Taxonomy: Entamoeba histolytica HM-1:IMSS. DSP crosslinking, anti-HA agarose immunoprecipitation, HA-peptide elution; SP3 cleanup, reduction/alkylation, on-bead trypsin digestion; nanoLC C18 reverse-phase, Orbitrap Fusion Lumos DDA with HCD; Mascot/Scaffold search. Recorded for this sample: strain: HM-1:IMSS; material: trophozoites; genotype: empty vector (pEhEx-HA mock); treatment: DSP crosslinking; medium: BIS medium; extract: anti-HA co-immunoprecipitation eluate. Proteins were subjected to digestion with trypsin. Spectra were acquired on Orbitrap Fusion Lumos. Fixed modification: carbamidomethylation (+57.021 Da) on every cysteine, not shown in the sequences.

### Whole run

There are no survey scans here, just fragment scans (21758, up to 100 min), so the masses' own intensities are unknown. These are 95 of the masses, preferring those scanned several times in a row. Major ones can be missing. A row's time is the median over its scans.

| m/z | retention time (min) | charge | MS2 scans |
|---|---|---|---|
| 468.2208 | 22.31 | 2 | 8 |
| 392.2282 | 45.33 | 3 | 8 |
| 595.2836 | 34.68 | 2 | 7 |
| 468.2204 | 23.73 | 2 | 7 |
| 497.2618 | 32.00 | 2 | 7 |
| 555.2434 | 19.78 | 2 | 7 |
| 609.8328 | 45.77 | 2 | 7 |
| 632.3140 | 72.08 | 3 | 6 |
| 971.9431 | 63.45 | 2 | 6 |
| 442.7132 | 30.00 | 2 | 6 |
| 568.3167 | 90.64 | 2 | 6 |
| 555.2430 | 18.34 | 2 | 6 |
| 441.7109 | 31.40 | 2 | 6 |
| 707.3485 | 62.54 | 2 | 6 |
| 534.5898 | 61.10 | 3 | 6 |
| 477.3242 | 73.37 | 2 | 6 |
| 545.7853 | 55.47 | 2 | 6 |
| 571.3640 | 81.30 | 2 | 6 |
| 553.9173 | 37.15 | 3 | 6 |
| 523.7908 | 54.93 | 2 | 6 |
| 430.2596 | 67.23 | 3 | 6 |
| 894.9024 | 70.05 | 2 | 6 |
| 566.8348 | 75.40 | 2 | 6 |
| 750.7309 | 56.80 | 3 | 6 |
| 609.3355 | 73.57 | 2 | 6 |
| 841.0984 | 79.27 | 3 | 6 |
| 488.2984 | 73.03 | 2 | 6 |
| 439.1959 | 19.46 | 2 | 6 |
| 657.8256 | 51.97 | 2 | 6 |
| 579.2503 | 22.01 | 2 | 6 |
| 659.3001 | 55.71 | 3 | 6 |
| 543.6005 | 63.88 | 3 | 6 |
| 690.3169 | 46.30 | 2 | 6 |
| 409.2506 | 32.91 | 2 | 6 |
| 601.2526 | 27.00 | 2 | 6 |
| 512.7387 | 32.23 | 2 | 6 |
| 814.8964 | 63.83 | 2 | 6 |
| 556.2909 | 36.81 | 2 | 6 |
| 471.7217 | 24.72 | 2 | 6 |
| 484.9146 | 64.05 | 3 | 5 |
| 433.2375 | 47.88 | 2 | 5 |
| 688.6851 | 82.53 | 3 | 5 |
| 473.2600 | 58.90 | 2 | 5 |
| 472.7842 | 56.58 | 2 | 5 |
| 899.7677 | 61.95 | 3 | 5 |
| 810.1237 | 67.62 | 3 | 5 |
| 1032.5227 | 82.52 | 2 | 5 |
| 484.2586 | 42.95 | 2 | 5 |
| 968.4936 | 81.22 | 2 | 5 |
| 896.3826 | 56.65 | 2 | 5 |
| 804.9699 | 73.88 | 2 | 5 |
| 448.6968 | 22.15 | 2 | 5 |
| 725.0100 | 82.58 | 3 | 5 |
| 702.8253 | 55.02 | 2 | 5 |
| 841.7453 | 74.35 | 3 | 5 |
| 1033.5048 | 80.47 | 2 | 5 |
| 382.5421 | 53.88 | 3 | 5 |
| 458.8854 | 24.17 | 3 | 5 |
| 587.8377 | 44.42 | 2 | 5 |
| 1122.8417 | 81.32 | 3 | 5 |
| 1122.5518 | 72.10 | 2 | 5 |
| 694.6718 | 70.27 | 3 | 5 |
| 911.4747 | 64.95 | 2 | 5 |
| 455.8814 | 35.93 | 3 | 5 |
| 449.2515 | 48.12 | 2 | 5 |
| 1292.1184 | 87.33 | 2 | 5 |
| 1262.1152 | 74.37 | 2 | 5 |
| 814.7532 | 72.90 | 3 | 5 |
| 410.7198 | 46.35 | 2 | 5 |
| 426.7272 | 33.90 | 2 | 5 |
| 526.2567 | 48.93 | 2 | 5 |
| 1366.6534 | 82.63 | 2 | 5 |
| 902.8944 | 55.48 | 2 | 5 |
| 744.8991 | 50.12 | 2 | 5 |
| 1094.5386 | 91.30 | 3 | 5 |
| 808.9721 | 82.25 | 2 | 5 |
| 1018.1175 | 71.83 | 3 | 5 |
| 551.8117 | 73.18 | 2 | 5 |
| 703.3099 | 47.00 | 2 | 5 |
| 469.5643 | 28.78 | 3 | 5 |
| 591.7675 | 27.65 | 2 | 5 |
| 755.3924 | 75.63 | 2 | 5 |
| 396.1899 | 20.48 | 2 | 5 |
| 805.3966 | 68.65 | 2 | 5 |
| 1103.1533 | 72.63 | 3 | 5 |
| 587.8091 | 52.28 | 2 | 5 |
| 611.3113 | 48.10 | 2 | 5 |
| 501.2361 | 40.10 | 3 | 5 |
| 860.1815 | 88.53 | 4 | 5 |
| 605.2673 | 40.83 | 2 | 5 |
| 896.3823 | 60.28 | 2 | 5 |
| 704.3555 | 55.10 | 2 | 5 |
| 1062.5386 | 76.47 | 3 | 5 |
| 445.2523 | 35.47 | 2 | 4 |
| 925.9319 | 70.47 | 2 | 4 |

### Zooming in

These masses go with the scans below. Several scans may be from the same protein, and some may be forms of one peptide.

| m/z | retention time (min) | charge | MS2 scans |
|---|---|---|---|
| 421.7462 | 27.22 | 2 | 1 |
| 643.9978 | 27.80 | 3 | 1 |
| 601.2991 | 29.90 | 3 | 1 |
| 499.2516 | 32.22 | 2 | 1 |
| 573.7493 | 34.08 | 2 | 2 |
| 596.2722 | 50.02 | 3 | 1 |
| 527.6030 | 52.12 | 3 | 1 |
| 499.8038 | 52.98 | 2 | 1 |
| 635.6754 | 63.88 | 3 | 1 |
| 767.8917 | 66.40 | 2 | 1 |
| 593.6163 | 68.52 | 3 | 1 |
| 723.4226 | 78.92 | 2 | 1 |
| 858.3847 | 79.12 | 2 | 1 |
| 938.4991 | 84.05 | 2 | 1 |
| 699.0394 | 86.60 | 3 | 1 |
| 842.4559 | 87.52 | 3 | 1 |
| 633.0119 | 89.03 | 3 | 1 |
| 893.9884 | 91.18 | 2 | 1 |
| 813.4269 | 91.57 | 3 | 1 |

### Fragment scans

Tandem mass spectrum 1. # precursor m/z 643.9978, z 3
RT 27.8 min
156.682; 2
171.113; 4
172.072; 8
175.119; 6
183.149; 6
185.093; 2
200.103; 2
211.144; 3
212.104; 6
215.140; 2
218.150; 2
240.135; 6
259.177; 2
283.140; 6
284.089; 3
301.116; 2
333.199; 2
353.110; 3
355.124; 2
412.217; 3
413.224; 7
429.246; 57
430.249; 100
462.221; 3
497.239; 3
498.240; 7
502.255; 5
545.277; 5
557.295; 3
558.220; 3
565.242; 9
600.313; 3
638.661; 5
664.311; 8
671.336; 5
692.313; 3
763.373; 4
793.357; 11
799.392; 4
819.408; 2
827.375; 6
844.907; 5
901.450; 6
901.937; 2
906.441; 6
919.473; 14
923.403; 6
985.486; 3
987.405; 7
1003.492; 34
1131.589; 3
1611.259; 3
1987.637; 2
Likeliest peptide: KLADENQKPITTEEGEK
Assignment confidence: almost certain, 99%
From: Rho-related protein racD (RACD, Q24817)
Explained peaks:
462.221: y_4
502.255: y_9 2+
557.295: b_5
671.336: b_6
692.313: y_6
793.357: y_7
799.392: b_7
819.408: b_15-NH3 2+
844.907: y_15 2+
901.450: y_16 2+
906.441: y_8
985.486: y_9-H2O
1003.492: y_9
1131.589: y_10

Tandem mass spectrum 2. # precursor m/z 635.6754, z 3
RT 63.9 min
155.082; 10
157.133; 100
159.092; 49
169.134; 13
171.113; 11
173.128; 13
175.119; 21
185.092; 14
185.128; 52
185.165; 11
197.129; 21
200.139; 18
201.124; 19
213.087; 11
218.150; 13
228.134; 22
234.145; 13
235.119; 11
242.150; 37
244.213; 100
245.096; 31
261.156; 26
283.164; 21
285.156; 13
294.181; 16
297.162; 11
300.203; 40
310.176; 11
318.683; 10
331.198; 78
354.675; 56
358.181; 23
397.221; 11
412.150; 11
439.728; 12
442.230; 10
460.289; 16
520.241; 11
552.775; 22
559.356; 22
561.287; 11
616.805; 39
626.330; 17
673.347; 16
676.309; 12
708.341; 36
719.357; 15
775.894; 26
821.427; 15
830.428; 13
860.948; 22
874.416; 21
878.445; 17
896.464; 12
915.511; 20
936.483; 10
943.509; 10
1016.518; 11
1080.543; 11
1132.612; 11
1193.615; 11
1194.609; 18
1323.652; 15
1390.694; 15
Likeliest peptide: LAGINIENHLEELQPSK
Assignment confidence: almost certain, 99%
From: Serine/threonine-protein kinase TOR (EHI_169320, C4M249)
Explained peaks:
157.133: a_2
185.128: b_2
234.145: y_2
242.150: b_3
285.156: internal-GIN
331.198: y_3
442.230: y_4-NH3
775.894: y_13 2+
830.428: y_7
860.948: y_15 2+
896.464: y_16 2+
943.509: y_8
1194.609: y_10
1323.652: y_11

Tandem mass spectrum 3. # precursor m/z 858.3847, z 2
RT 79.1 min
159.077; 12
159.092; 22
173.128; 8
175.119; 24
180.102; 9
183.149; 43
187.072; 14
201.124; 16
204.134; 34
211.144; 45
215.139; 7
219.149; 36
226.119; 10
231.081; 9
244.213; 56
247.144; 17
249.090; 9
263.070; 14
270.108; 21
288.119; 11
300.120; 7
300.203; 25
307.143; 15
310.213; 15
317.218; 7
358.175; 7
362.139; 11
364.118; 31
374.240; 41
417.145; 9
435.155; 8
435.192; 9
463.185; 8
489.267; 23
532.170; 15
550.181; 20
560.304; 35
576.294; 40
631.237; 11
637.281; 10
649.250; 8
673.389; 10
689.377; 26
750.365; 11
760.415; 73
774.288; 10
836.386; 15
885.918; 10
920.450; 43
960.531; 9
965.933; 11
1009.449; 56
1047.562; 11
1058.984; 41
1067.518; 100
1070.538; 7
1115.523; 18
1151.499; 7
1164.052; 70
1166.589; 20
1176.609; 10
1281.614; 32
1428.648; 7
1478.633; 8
Likeliest peptide: DATM[Oxidation]DVFCSIADGLGK
Assignment confidence: almost certain, 99%
From: Serine/threonine-protein kinase TOR (EHI_169320, C4M249)
Explained peaks:
159.077: a_2
173.128: internal-SI-CO
187.072: b_2
201.124: internal-SI
204.134: y_2
219.149: internal-VF-CO
231.081: internal-TM[Oxidation]-H2O
247.144: internal-VF
249.090: internal-TM[Oxidation]
263.070: internal-M[Oxidation]D
270.108: b_3-H2O
288.119: b_3
317.218: y_3
362.139: internal-M[Oxidation]DV
364.118: internal-TM[Oxidation]D
374.240: y_4
417.145: b_4-H2O
435.155: b_4
463.185: internal-TM[Oxidation]DV
489.267: y_5
532.170: b_5-H2O
550.181: b_5
560.304: y_6
631.237: b_6-H2O
649.250: b_6
673.389: y_7
760.415: y_8
920.450: y_9
1067.518: y_10
1166.589: y_11
1281.614: y_12
1428.648: y_13

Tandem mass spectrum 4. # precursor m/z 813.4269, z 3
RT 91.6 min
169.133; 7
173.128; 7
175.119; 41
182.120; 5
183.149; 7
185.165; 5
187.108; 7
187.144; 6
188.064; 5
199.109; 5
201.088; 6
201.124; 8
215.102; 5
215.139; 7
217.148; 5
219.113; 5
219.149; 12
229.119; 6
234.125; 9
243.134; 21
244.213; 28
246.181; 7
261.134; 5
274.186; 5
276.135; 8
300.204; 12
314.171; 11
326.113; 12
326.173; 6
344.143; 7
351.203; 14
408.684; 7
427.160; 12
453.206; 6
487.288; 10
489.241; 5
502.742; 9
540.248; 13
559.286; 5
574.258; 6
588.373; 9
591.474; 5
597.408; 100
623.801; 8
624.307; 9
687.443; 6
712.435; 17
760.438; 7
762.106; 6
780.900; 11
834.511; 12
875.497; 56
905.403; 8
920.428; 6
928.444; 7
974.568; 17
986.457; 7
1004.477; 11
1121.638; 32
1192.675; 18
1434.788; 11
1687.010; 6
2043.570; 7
Likeliest peptide: ENKDSLM[Oxidation]AVLEAFVYDPLIVR
Assignment confidence: almost certain, 99%
From: Serine/threonine-protein kinase TOR (EHI_169320, C4M249)
Explained peaks:
173.128: internal-SL-CO
175.119: y_1
201.088: internal-EA
201.124: internal-SL
215.139: internal-LE-CO
219.113: internal-AF
243.134: internal-LE
274.186: y_2
314.171: internal-LEA
326.173: internal-DPL
408.684: b_7-H2O 2+
453.206: b_8 2+
502.742: b_9 2+
559.286: b_10 2+
597.408: y_5
623.801: b_11 2+
624.307: b_11 2+ iso1
712.435: y_6
875.497: y_7
905.403: b_8
974.568: y_8
986.457: b_9-H2O
1004.477: b_9
1121.638: y_9
1192.675: y_10
1434.788: y_12

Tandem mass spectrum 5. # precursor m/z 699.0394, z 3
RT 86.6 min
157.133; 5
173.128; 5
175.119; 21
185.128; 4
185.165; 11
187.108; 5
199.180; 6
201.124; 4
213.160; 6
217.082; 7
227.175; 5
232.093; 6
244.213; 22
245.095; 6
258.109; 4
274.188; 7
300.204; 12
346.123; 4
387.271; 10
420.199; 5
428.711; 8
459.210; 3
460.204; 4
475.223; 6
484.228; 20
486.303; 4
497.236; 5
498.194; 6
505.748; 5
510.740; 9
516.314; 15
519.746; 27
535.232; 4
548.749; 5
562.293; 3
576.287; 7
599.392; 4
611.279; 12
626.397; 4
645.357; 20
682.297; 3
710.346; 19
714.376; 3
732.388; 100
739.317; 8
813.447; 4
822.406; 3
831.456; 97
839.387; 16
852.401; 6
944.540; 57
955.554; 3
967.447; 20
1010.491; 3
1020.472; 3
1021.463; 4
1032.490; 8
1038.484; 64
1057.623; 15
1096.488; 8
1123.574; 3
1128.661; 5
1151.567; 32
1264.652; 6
Likeliest peptide: TDSGHLVEQALLVSEELVR
Assignment confidence: almost certain, 99%
From: Serine/threonine-protein kinase TOR (EHI_169320, C4M249)
Explained peaks:
157.133: internal-AL-CO
175.119: y_1
185.128: internal-AL
185.165: internal-LV-CO
187.108: internal-VS
199.180: internal-LL-CO
213.160: internal-LV
217.082: b_2
227.175: internal-LL
258.109: internal-EQ
274.188: y_2
346.123: internal-SEE
387.271: y_3
420.199: b_8 2+
459.210: internal-SEEL
475.223: b_9-H2O 2+
484.228: b_9 2+
498.194: b_5
510.740: b_10-H2O 2+
516.314: y_4
519.746: b_10 2+
576.287: b_11 2+
611.279: b_6
645.357: y_5
710.346: b_7
714.376: y_6-H2O
732.388: y_6
813.447: y_7-H2O
831.456: y_7
839.387: b_8
944.540: y_8
967.447: b_9
1010.491: a_10
1020.472: b_10-H2O
1021.463: b_10-NH3
1038.484: b_10
1057.623: y_9
1123.574: a_11
1128.661: y_10
1151.567: b_11
1264.652: b_12

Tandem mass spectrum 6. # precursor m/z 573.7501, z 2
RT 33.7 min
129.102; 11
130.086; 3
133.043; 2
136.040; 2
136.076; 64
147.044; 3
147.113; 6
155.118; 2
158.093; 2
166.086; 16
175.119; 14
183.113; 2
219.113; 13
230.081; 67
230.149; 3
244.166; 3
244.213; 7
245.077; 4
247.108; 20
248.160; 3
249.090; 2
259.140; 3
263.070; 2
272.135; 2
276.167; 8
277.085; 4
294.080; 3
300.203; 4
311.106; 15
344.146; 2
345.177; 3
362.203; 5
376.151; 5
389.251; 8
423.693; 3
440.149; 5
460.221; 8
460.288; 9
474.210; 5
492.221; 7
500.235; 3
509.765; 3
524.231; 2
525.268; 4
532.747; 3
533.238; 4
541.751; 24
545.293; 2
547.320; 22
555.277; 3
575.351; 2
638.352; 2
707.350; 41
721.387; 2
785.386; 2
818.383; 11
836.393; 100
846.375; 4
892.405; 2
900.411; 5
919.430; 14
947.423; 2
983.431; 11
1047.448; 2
Likeliest peptide: YM[Oxidation]ECSALTR
Assignment confidence: almost certain, 99%
From: Rho-related protein racD (RACD, Q24817)
Explained peaks:
133.043: immonium C(cam)
136.076: immonium Y
158.093: y_1-NH3
175.119: y_1
247.108: b_2-CH4SO
249.090: internal-M[Oxidation]E-CO
259.140: y_2-NH3
276.167: y_2
277.085: internal-M[Oxidation]E
311.106: b_2
345.177: y_6-H2O 2+
376.151: b_3-CH4SO
389.251: y_3
440.149: b_3
460.221: y_8-CH4SO 2+
460.288: y_4
492.221: y_8 2+
541.751: precursor-CH4SO 2+
547.320: y_5
707.350: y_6
818.383: y_7-H2O
836.393: y_7
919.430: y_8-CH4SO
983.431: y_8
Likely also present: VM[Oxidation]DM[Oxidation]LYNTK [z=2] - y_1 147.113, y_2 248.160, y_3 362.203, y_4 525.268, y_5 638.352, y_6 785.386, y_7 900.411, y_8 1047.448

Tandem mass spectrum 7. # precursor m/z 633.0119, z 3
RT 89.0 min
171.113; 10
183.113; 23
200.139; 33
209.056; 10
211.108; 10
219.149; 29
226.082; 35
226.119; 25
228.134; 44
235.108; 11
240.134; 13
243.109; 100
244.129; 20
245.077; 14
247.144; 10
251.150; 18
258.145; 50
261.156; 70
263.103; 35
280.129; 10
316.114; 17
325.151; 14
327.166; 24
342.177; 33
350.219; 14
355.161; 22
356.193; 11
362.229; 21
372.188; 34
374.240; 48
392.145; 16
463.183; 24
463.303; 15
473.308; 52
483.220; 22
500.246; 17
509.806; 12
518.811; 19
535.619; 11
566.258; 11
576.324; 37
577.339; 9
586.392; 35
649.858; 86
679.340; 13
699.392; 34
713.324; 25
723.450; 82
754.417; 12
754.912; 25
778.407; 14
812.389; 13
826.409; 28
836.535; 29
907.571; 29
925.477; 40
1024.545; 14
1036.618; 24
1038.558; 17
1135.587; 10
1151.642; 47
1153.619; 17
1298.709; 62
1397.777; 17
Likeliest peptide: SGLNQVFDEAIHIVLNK
Assignment confidence: almost certain, 99%
From: Rho-related protein racD (RACD, Q24817)
Explained peaks:
171.113: internal-GL
200.139: internal-LN-CO
219.149: internal-VF-CO
228.134: internal-LN
235.108: internal-FD-CO
240.134: b_3-H2O
243.109: internal-NQ
244.129: y_2-NH3
245.077: internal-DE
247.144: internal-VF
251.150: internal-IH
258.145: b_3
261.156: y_2
263.103: internal-FD
316.114: internal-DEA
342.177: internal-NQV
350.219: internal-HIV
355.161: b_4-NH3
356.193: internal-LNQ
362.229: y_6 2+
372.188: b_4
374.240: y_3
392.145: internal-FDE
463.183: internal-FDEA
463.303: internal-IHIV
473.308: y_4
483.220: b_5-NH3
500.246: b_5
509.806: y_9-H2O 2+
518.811: y_9 2+
576.324: y_10 2+
586.392: y_5
649.858: y_11 2+
699.392: y_12 2+
723.450: y_6
754.417: y_13-H2O 2+
754.912: y_13-NH3 2+
836.535: y_7
907.571: y_8
1036.618: y_9
1151.642: y_10
1298.709: y_11
1397.777: y_12

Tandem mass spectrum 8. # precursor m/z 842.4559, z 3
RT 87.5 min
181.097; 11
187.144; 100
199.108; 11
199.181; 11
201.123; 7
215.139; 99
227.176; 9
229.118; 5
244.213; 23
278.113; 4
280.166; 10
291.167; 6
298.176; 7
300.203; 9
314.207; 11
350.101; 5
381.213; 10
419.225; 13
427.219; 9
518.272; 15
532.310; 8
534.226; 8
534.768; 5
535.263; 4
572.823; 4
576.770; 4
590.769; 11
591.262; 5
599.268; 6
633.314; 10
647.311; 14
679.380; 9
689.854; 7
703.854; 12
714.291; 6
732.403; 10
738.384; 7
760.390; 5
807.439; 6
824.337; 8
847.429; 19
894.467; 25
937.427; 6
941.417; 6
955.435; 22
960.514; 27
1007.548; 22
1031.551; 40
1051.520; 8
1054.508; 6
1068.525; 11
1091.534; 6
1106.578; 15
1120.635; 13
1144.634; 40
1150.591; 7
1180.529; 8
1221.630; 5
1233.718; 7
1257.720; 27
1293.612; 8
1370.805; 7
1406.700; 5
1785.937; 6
Likeliest peptide: TIVPTVEGDDQIILALDTLHSFK
Assignment confidence: almost certain, 99%
From: Serine/threonine-protein kinase TOR (EHI_169320, C4M249)
Explained peaks:
181.097: internal-PT-H2O
187.144: a_2
199.108: internal-PT
199.181: internal-II-CO
201.123: internal-TV
215.139: b_2
227.176: internal-II
229.118: internal-VE
280.166: internal-VPT-H2O
298.176: internal-VPT
314.207: b_3
381.213: y_3
427.219: internal-PTVE
518.272: y_4
572.823: y_10 2+
599.268: internal-PTVEGD
732.403: y_6
847.429: y_7
960.514: y_8
1031.551: y_9
1106.578: y_20 2+
1144.634: y_10
1257.720: y_11
1370.805: y_12
1785.937: y_16

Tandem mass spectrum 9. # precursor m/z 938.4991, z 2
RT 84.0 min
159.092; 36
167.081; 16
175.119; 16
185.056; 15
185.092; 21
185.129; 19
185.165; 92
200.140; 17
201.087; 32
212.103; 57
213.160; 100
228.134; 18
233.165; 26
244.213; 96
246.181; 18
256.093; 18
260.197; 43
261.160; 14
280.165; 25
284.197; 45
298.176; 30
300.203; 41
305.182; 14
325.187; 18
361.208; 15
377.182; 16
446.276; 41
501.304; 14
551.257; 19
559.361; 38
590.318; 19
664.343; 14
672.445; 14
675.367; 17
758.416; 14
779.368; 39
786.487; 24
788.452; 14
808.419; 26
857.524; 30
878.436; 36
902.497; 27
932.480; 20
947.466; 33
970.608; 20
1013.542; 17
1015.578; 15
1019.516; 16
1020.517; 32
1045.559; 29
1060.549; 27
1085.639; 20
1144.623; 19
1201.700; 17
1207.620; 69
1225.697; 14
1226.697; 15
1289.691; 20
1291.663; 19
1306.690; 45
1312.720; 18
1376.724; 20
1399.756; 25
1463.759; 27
Likeliest peptide: VLAESSGM[Oxidation]DLANILWLK
Assignment confidence: almost certain, 99%
From: Serine/threonine-protein kinase TOR (EHI_169320, C4M249)
Explained peaks:
159.092: immonium W
185.165: a_2
213.160: b_2
260.197: y_2
284.197: b_3
446.276: y_3
559.361: y_4
672.445: y_5
786.487: y_6
857.524: y_7
970.608: y_8
1085.639: y_9
1225.697: y_11-CH4SO
1226.697: y_11-CH4SO iso1
1289.691: y_11
1312.720: y_12-CH4SO
1376.724: y_12
1399.756: y_13-CH4SO
1463.759: y_13
Likely also present: DSAPSIVFIDEIDAVGTK [z=2] - y_3 305.182, y_6 590.318, y_9 947.466, y_10 1060.549, y_11 1207.620, y_12 1306.690

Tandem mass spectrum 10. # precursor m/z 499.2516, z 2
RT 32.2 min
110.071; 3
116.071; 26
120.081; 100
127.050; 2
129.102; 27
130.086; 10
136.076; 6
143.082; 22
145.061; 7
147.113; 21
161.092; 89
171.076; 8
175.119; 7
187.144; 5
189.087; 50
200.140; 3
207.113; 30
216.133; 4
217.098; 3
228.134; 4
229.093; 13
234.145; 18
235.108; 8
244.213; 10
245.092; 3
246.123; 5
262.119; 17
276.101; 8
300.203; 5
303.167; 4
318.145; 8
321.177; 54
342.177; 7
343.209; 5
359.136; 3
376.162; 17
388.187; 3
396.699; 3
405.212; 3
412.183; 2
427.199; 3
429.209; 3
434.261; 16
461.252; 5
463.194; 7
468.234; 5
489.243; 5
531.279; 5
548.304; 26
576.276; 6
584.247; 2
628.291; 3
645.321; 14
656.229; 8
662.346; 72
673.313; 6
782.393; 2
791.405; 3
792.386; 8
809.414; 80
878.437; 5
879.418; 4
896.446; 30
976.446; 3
Likeliest peptide: TSFNNISSK
Assignment confidence: almost certain, 99%
From: Rho-related protein racD (RACD, Q24817)
Explained peaks:
120.081: immonium F
129.102: y_1-H2O
130.086: y_1-NH3
147.113: y_1
161.092: a_2
171.076: b_2-H2O
189.087: b_2
200.140: internal-NI-CO
207.113: internal-SF-CO
216.133: y_2-H2O
217.098: internal-SF-H2O
228.134: internal-NI
229.093: internal-NN
234.145: y_2
235.108: internal-SF
262.119: internal-FN
303.167: y_3-H2O
318.145: b_3-H2O
321.177: y_3
342.177: internal-NNI
376.162: internal-FNN
396.699: y_7-NH3 2+
405.212: y_7 2+
429.209: internal-NNIS
434.261: y_4
463.194: internal-SFNN
489.243: internal-FNNI
531.279: y_5-NH3
548.304: y_5
645.321: y_6-NH3
662.346: y_6
791.405: y_7-H2O
792.386: y_7-NH3
809.414: y_7
878.437: y_8-H2O
879.418: y_8-NH3
896.446: y_8

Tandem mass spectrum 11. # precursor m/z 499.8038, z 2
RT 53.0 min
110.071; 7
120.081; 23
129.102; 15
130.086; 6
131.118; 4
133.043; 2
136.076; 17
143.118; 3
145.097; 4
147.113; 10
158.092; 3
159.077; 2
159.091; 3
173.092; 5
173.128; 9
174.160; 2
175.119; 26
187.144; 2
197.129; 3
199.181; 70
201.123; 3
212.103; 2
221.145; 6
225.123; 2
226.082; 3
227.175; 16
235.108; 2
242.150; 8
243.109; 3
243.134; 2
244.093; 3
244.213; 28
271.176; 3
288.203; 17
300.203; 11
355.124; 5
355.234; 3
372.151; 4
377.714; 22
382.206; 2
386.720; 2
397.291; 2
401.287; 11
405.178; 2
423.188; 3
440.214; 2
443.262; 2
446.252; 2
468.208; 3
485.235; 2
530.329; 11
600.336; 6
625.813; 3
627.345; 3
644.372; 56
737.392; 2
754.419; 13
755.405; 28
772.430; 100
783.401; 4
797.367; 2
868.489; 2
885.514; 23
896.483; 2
Likeliest peptide: LLQNEILR
Assignment confidence: almost certain, 99%
From: Serine/threonine-protein kinase TOR (EHI_169320, C4M249)
Explained peaks:
158.092: y_1-NH3
175.119: y_1
199.181: a_2
225.123: internal-EI-H2O
226.082: internal-NE-H2O
227.175: b_2
242.150: internal-LQ
243.109: internal-QN
243.134: internal-EI
244.093: internal-NE
271.176: y_2-NH3
288.203: y_2
355.234: b_3
372.151: internal-QNE
377.714: y_6-H2O 2+
386.720: y_6 2+
401.287: y_3
443.262: y_7 2+
485.235: internal-LQNE
530.329: y_4
627.345: y_5-NH3
644.372: y_5
754.419: y_6-H2O
755.405: y_6-NH3
772.430: y_6
868.489: y_7-NH3
885.514: y_7

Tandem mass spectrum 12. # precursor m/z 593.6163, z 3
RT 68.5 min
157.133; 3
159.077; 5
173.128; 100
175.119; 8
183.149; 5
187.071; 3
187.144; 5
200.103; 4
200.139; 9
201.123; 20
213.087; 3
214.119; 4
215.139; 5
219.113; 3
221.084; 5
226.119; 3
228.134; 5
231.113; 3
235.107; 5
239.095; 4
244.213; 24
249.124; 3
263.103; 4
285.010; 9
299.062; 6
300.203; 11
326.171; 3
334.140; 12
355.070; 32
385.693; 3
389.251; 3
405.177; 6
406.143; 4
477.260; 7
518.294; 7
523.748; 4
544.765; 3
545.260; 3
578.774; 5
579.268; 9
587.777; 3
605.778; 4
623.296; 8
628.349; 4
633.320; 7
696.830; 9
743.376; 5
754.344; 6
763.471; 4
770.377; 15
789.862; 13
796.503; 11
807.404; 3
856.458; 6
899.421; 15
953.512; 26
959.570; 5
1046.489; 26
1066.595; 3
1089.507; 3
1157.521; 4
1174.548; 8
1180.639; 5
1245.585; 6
Likeliest peptide: SIADFAQFEHDELTR
Assignment confidence: almost certain, 99%
From: Serine/threonine-protein kinase TOR (EHI_169320, C4M249)
Explained peaks:
159.077: internal-AD-CO
173.128: a_2
175.119: y_1
187.071: internal-AD
187.144: internal-LT-CO
200.103: internal-AQ
201.123: b_2
215.139: internal-LT
219.113: internal-FA
235.107: internal-DF-CO
263.103: internal-DF
334.140: internal-ADF
385.693: y_6 2+
389.251: y_3
405.177: internal-QFE
518.294: y_4
523.748: y_8 2+
578.774: y_9-H2O 2+
579.268: y_9-NH3 2+
587.777: y_9 2+
623.296: y_10 2+
633.320: y_5
696.830: y_11 2+
754.344: y_12 2+
770.377: y_6
789.862: y_13 2+
899.421: y_7
1046.489: y_8
1157.521: y_9-NH3
1174.548: y_9
1245.585: y_10

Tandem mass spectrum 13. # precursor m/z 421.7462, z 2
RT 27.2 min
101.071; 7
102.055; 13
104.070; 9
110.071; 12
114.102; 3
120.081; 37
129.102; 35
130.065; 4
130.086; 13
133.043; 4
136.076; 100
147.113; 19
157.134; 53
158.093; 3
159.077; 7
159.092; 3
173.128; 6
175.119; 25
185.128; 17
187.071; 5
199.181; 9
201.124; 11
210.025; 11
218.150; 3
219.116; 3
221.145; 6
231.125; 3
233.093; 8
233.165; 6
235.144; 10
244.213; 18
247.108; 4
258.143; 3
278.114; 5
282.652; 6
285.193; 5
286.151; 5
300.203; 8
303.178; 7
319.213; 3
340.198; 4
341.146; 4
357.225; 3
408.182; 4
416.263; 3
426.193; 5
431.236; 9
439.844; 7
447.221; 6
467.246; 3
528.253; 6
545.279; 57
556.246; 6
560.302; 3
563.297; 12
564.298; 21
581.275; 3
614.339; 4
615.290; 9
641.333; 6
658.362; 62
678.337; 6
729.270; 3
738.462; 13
Likeliest peptide: ALINQQR
Assignment confidence: almost certain, 99%
From: Serine/threonine-protein kinase TOR (EHI_169320, C4M249)
Explained peaks:
101.071: immonium Q
157.134: a_2
158.093: y_1-NH3
175.119: y_1
185.128: b_2
286.151: y_2-NH3
303.178: y_2
431.236: y_3
528.253: y_4-NH3
545.279: y_4
641.333: y_5-NH3
658.362: y_5

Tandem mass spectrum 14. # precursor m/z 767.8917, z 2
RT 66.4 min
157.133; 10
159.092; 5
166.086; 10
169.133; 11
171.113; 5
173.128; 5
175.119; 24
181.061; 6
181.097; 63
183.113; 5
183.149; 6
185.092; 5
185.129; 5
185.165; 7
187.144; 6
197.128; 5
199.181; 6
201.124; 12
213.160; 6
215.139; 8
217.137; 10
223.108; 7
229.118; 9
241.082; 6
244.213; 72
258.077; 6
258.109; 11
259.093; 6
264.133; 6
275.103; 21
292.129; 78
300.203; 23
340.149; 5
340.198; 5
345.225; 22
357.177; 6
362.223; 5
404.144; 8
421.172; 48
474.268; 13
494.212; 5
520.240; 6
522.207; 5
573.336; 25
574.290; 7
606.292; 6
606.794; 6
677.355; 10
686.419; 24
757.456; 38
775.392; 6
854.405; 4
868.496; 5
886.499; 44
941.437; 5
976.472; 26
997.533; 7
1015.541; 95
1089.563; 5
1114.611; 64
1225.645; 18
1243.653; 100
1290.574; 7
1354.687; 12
Likeliest peptide: YQEVEEAIVEGIR
Assignment confidence: almost certain, 99%
From: Serine/threonine-protein kinase TOR (EHI_169320, C4M249)
Explained peaks:
157.133: internal-AI-CO
171.113: internal-GI
175.119: y_1
185.129: internal-AI
185.165: internal-IV-CO
201.124: internal-EV-CO
213.160: internal-IV
229.118: internal-EV
241.082: internal-EE-H2O
258.109: internal-QE
259.093: internal-EE
264.133: a_2
275.103: b_2-NH3
292.129: b_2
345.225: y_3
357.177: internal-QEV
404.144: b_3-NH3
421.172: b_3
474.268: y_4
520.240: b_4
573.336: y_5
677.355: y_12-H2O 2+
686.419: y_6
757.456: y_7
868.496: y_8-H2O
886.499: y_8
997.533: y_9-H2O
1015.541: y_9
1114.611: y_10
1225.645: y_11-H2O
1243.653: y_11
1354.687: y_12-NH3

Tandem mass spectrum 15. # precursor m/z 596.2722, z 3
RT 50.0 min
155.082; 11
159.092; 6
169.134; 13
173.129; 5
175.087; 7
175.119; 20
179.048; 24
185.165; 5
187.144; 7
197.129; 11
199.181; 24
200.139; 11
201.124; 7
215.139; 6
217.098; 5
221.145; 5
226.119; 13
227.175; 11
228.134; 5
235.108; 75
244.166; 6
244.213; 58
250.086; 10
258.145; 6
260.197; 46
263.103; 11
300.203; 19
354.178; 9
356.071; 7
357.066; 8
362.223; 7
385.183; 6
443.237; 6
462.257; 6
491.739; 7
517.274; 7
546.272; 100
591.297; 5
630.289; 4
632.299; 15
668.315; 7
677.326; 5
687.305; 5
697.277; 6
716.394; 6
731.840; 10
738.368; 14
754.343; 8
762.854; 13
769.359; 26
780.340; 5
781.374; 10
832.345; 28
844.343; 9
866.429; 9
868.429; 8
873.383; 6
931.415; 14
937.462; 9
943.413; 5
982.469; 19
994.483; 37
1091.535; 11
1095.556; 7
Likeliest peptide: DFGNEELNVHDQVDR
Assignment confidence: almost certain, 99%
From: Serine/threonine-protein kinase TOR (EHI_169320, C4M249)
Explained peaks:
175.119: y_1
235.108: a_2
263.103: b_2
385.183: y_6 2+
491.739: y_8 2+
517.274: y_4
632.299: y_5
668.315: y_11-H2O 2+
677.326: y_11 2+
754.343: y_13-NH3 2+
762.854: y_13 2+
769.359: y_6
868.429: y_7
982.469: y_8
1095.556: y_9
Likely also present: VPGAQFESDIK [z=2] - b_2 197.129, y_2 260.197, y_4 462.257, y_5 591.297, y_6 738.368, y_7 866.429, b_9 931.415, y_8 937.462, y_9 994.483, y_10 1091.535

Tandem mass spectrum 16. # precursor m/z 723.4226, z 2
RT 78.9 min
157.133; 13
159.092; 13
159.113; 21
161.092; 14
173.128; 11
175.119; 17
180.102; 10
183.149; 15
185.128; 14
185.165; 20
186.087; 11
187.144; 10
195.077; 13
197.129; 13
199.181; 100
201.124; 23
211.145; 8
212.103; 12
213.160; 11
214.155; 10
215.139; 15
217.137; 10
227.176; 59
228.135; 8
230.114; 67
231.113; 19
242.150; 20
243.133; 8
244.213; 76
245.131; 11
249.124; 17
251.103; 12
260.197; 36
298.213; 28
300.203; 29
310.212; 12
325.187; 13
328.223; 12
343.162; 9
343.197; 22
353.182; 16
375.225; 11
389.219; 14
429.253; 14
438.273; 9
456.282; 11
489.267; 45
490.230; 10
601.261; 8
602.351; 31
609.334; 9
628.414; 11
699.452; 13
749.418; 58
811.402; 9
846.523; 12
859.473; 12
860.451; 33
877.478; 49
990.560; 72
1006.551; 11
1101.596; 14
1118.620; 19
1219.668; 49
Likeliest peptide: LLTQLQFINDLK
Assignment confidence: almost certain, 99%
From: Serine/threonine-protein kinase TOR (EHI_169320, C4M249)
Explained peaks:
187.144: internal-LT-CO
197.129: internal-LT-H2O
199.181: a_2
212.103: internal-TQ-H2O
214.155: internal-QL-CO
215.139: internal-LT
227.176: b_2
228.135: internal-IN
230.114: internal-TQ
242.150: internal-QL
260.197: y_2
310.212: b_3-H2O
325.187: internal-LTQ-H2O
328.223: b_3
343.162: internal-IND
343.197: internal-LTQ
375.225: y_3
389.219: internal-LQF
438.273: b_4-H2O
456.282: b_4
489.267: y_4
490.230: internal-FIND
602.351: y_5
749.418: y_6
859.473: y_7-H2O
860.451: y_7-NH3
877.478: y_7
990.560: y_8
1101.596: y_9-NH3
1118.620: y_9
1219.668: y_10

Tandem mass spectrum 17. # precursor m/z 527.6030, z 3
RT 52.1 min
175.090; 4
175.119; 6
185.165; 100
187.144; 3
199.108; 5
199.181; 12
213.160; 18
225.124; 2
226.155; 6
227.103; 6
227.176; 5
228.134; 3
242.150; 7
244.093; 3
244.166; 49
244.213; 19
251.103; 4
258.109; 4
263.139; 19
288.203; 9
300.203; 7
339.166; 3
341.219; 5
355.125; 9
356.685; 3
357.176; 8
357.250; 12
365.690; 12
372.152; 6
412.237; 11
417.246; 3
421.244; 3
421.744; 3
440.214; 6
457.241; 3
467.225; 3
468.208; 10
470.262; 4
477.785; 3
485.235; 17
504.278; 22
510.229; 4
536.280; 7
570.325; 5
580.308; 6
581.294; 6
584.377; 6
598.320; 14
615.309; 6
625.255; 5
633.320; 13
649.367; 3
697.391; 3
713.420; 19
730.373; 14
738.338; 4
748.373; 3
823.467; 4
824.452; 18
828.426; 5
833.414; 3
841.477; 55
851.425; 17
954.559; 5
Likeliest peptide: LLDHGLSDPESEIR
Assignment confidence: almost certain, 99%
From: Serine/threonine-protein kinase TOR (EHI_169320, C4M249)
Explained peaks:
175.119: y_1
199.181: a_2
227.176: b_2
288.203: y_2
356.685: y_6-H2O 2+
357.176: y_6-NH3 2+
365.690: y_6 2+
417.246: y_3
504.278: y_4
536.280: b_5
615.309: y_5-H2O
633.320: y_5
649.367: b_6
730.373: y_6
833.414: b_8-H2O
851.425: b_8
Likely also present: VIQENLLPK [z=2] - b_2 213.160, y_2 244.166, b_3 341.219, y_3 357.250, b_4 470.262, y_5 584.377, b_6 697.391, y_6 713.420, y_7 841.477, y_8 954.559

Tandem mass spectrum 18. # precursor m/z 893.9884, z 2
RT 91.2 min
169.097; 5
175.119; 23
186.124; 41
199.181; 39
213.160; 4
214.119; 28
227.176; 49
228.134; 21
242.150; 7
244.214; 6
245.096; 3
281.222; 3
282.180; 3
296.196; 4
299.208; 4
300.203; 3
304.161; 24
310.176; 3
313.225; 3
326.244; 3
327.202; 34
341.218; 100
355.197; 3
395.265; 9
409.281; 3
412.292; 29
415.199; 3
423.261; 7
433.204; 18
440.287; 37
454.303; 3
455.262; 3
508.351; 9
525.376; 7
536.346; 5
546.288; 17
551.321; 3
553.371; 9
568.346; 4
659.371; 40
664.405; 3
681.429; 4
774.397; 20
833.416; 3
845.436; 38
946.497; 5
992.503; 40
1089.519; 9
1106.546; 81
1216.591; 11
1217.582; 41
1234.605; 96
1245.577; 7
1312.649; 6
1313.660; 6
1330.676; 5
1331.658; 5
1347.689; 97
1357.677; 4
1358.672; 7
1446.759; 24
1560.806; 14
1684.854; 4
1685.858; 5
Likeliest peptide: LLNVLQNFADIIEER
Assignment confidence: almost certain, 99%
From: Serine/threonine-protein kinase TOR (EHI_169320, C4M249)
Explained peaks:
175.119: y_1
186.124: internal-NV-CO
199.181: a_2
213.160: internal-VL
214.119: internal-NV
227.176: b_2
228.134: internal-LN
242.150: internal-LQ
304.161: y_2
313.225: a_3
327.202: internal-LNV
341.218: b_3
412.292: a_4
423.261: b_4-NH3
433.204: y_3
440.287: b_4
455.262: internal-NVLQ
525.376: a_5
536.346: b_5-NH3
546.288: y_4
553.371: b_5
659.371: y_5
664.405: b_6-NH3
681.429: b_6
774.397: y_6
845.436: y_7
992.503: y_8
1089.519: y_9-NH3
1106.546: y_9
1216.591: y_10-H2O
1217.582: y_10-NH3
1234.605: y_10
1347.689: y_11
1446.759: y_12
1560.806: y_13

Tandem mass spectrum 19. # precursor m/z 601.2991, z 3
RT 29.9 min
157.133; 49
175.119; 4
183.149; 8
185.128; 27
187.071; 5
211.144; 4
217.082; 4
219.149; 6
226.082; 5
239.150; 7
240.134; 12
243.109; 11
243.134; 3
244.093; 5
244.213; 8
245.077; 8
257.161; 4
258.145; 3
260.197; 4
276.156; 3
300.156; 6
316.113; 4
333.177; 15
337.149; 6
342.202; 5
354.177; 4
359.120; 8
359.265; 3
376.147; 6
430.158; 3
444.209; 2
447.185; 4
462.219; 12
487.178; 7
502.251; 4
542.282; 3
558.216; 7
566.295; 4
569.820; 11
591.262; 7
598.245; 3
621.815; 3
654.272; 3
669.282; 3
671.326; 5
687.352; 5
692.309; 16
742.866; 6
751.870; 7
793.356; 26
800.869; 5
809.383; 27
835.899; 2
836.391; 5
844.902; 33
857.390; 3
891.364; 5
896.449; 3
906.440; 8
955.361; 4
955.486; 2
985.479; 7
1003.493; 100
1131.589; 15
Relative to scan 1, this peptide measures about 128.10 Da lighter. Shared peaks include scan 1's y_4, y_6, y_7, y_8, y_9, y_9 2+, y_10 and y_15 2+.
Likeliest peptide: LADENQKPITTEEGEK
Assignment confidence: almost certain, 99%
From: Rho-related protein racD (RACD, Q24817)
Explained peaks:
157.133: a_2
183.149: internal-PI-CO
185.128: b_2
187.071: internal-AD
211.144: internal-PI
217.082: internal-DE-CO
226.082: internal-EN-H2O
243.109: internal-NQ
244.093: internal-EN
245.077: internal-DE
257.161: internal-QK
258.145: y_2-H2O
276.156: y_2
300.156: b_3
316.113: internal-ADE
333.177: y_3
359.120: internal-DEN
430.158: internal-ADEN
444.209: y_4-H2O
462.219: y_4
487.178: internal-DENQ
502.251: y_9 2+
542.282: internal-PITTE
566.295: y_10 2+
591.262: y_5
621.815: y_11-NH3 2+
654.272: b_6-NH3
671.326: internal-PITTEE
687.352: y_12 2+
692.309: y_6
742.866: y_13-H2O 2+
751.870: y_13 2+
793.356: y_7
800.869: y_14-NH3 2+
809.383: y_14 2+
835.899: y_15-H2O 2+
836.391: y_15-NH3 2+
844.902: y_15 2+
896.449: b_8
906.440: y_8
985.479: y_9-H2O
1003.493: y_9
1131.589: y_10

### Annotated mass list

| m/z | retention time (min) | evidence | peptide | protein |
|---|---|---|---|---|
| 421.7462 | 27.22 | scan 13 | ALINQQR | Serine/threonine-protein kinase TOR (C4M249) |
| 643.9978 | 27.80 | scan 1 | KLADENQKPITTEEGEK | RACD |
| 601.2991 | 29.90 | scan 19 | LADENQKPITTEEGEK | RACD |
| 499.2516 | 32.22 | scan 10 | TSFNNISSK | RACD |
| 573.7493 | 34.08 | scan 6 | YM[Oxidation]ECSALTR | RACD |
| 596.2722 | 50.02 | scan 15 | DFGNEELNVHDQVDR | Serine/threonine-protein kinase TOR (C4M249) |
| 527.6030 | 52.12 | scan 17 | LLDHGLSDPESEIR | Serine/threonine-protein kinase TOR (C4M249) |
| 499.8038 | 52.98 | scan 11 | LLQNEILR | Serine/threonine-protein kinase TOR (C4M249) |
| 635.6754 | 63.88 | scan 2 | LAGINIENHLEELQPSK | Serine/threonine-protein kinase TOR (C4M249) |
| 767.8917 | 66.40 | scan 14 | YQEVEEAIVEGIR | Serine/threonine-protein kinase TOR (C4M249) |
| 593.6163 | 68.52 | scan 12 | SIADFAQFEHDELTR | Serine/threonine-protein kinase TOR (C4M249) |
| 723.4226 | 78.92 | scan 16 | LLTQLQFINDLK | Serine/threonine-protein kinase TOR (C4M249) |
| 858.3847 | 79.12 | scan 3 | DATM[Oxidation]DVFCSIADGLGK | Serine/threonine-protein kinase TOR (C4M249) |
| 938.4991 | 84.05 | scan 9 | VLAESSGM[Oxidation]DLANILWLK | Serine/threonine-protein kinase TOR (C4M249) |
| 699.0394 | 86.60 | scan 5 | TDSGHLVEQALLVSEELVR | Serine/threonine-protein kinase TOR (C4M249) |
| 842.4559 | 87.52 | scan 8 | TIVPTVEGDDQIILALDTLHSFK | Serine/threonine-protein kinase TOR (C4M249) |
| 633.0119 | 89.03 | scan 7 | SGLNQVFDEAIHIVLNK | RACD |
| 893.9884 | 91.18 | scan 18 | LLNVLQNFADIIEER | Serine/threonine-protein kinase TOR (C4M249) |
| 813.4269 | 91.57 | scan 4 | ENKDSLM[Oxidation]AVLEAFVYDPLIVR | Serine/threonine-protein kinase TOR (C4M249) |

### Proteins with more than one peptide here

- Scans 1, 6, 7, 10 and 19: 5 peptides of Rho-related protein racD (RACD, Q24817). These scans cover residues 95-103, 135-151 and 161-186 of its 200 residues.
- Scans 2, 3, 4, 5, 8, 9, 11, 12, 13, 14, 15, 16, 17 and 18: 14 peptides of Serine/threonine-protein kinase TOR (EHI_169320, C4M249). These scans cover residues 311-325, 483-505, 563-576, 641-652, 1054-1077, 1451-1457, 1568-1584, 1608-1622, 1742-1754, 1826-1844, 2123-2139, 2242-2262 and 2306-2320 of its 2342 residues.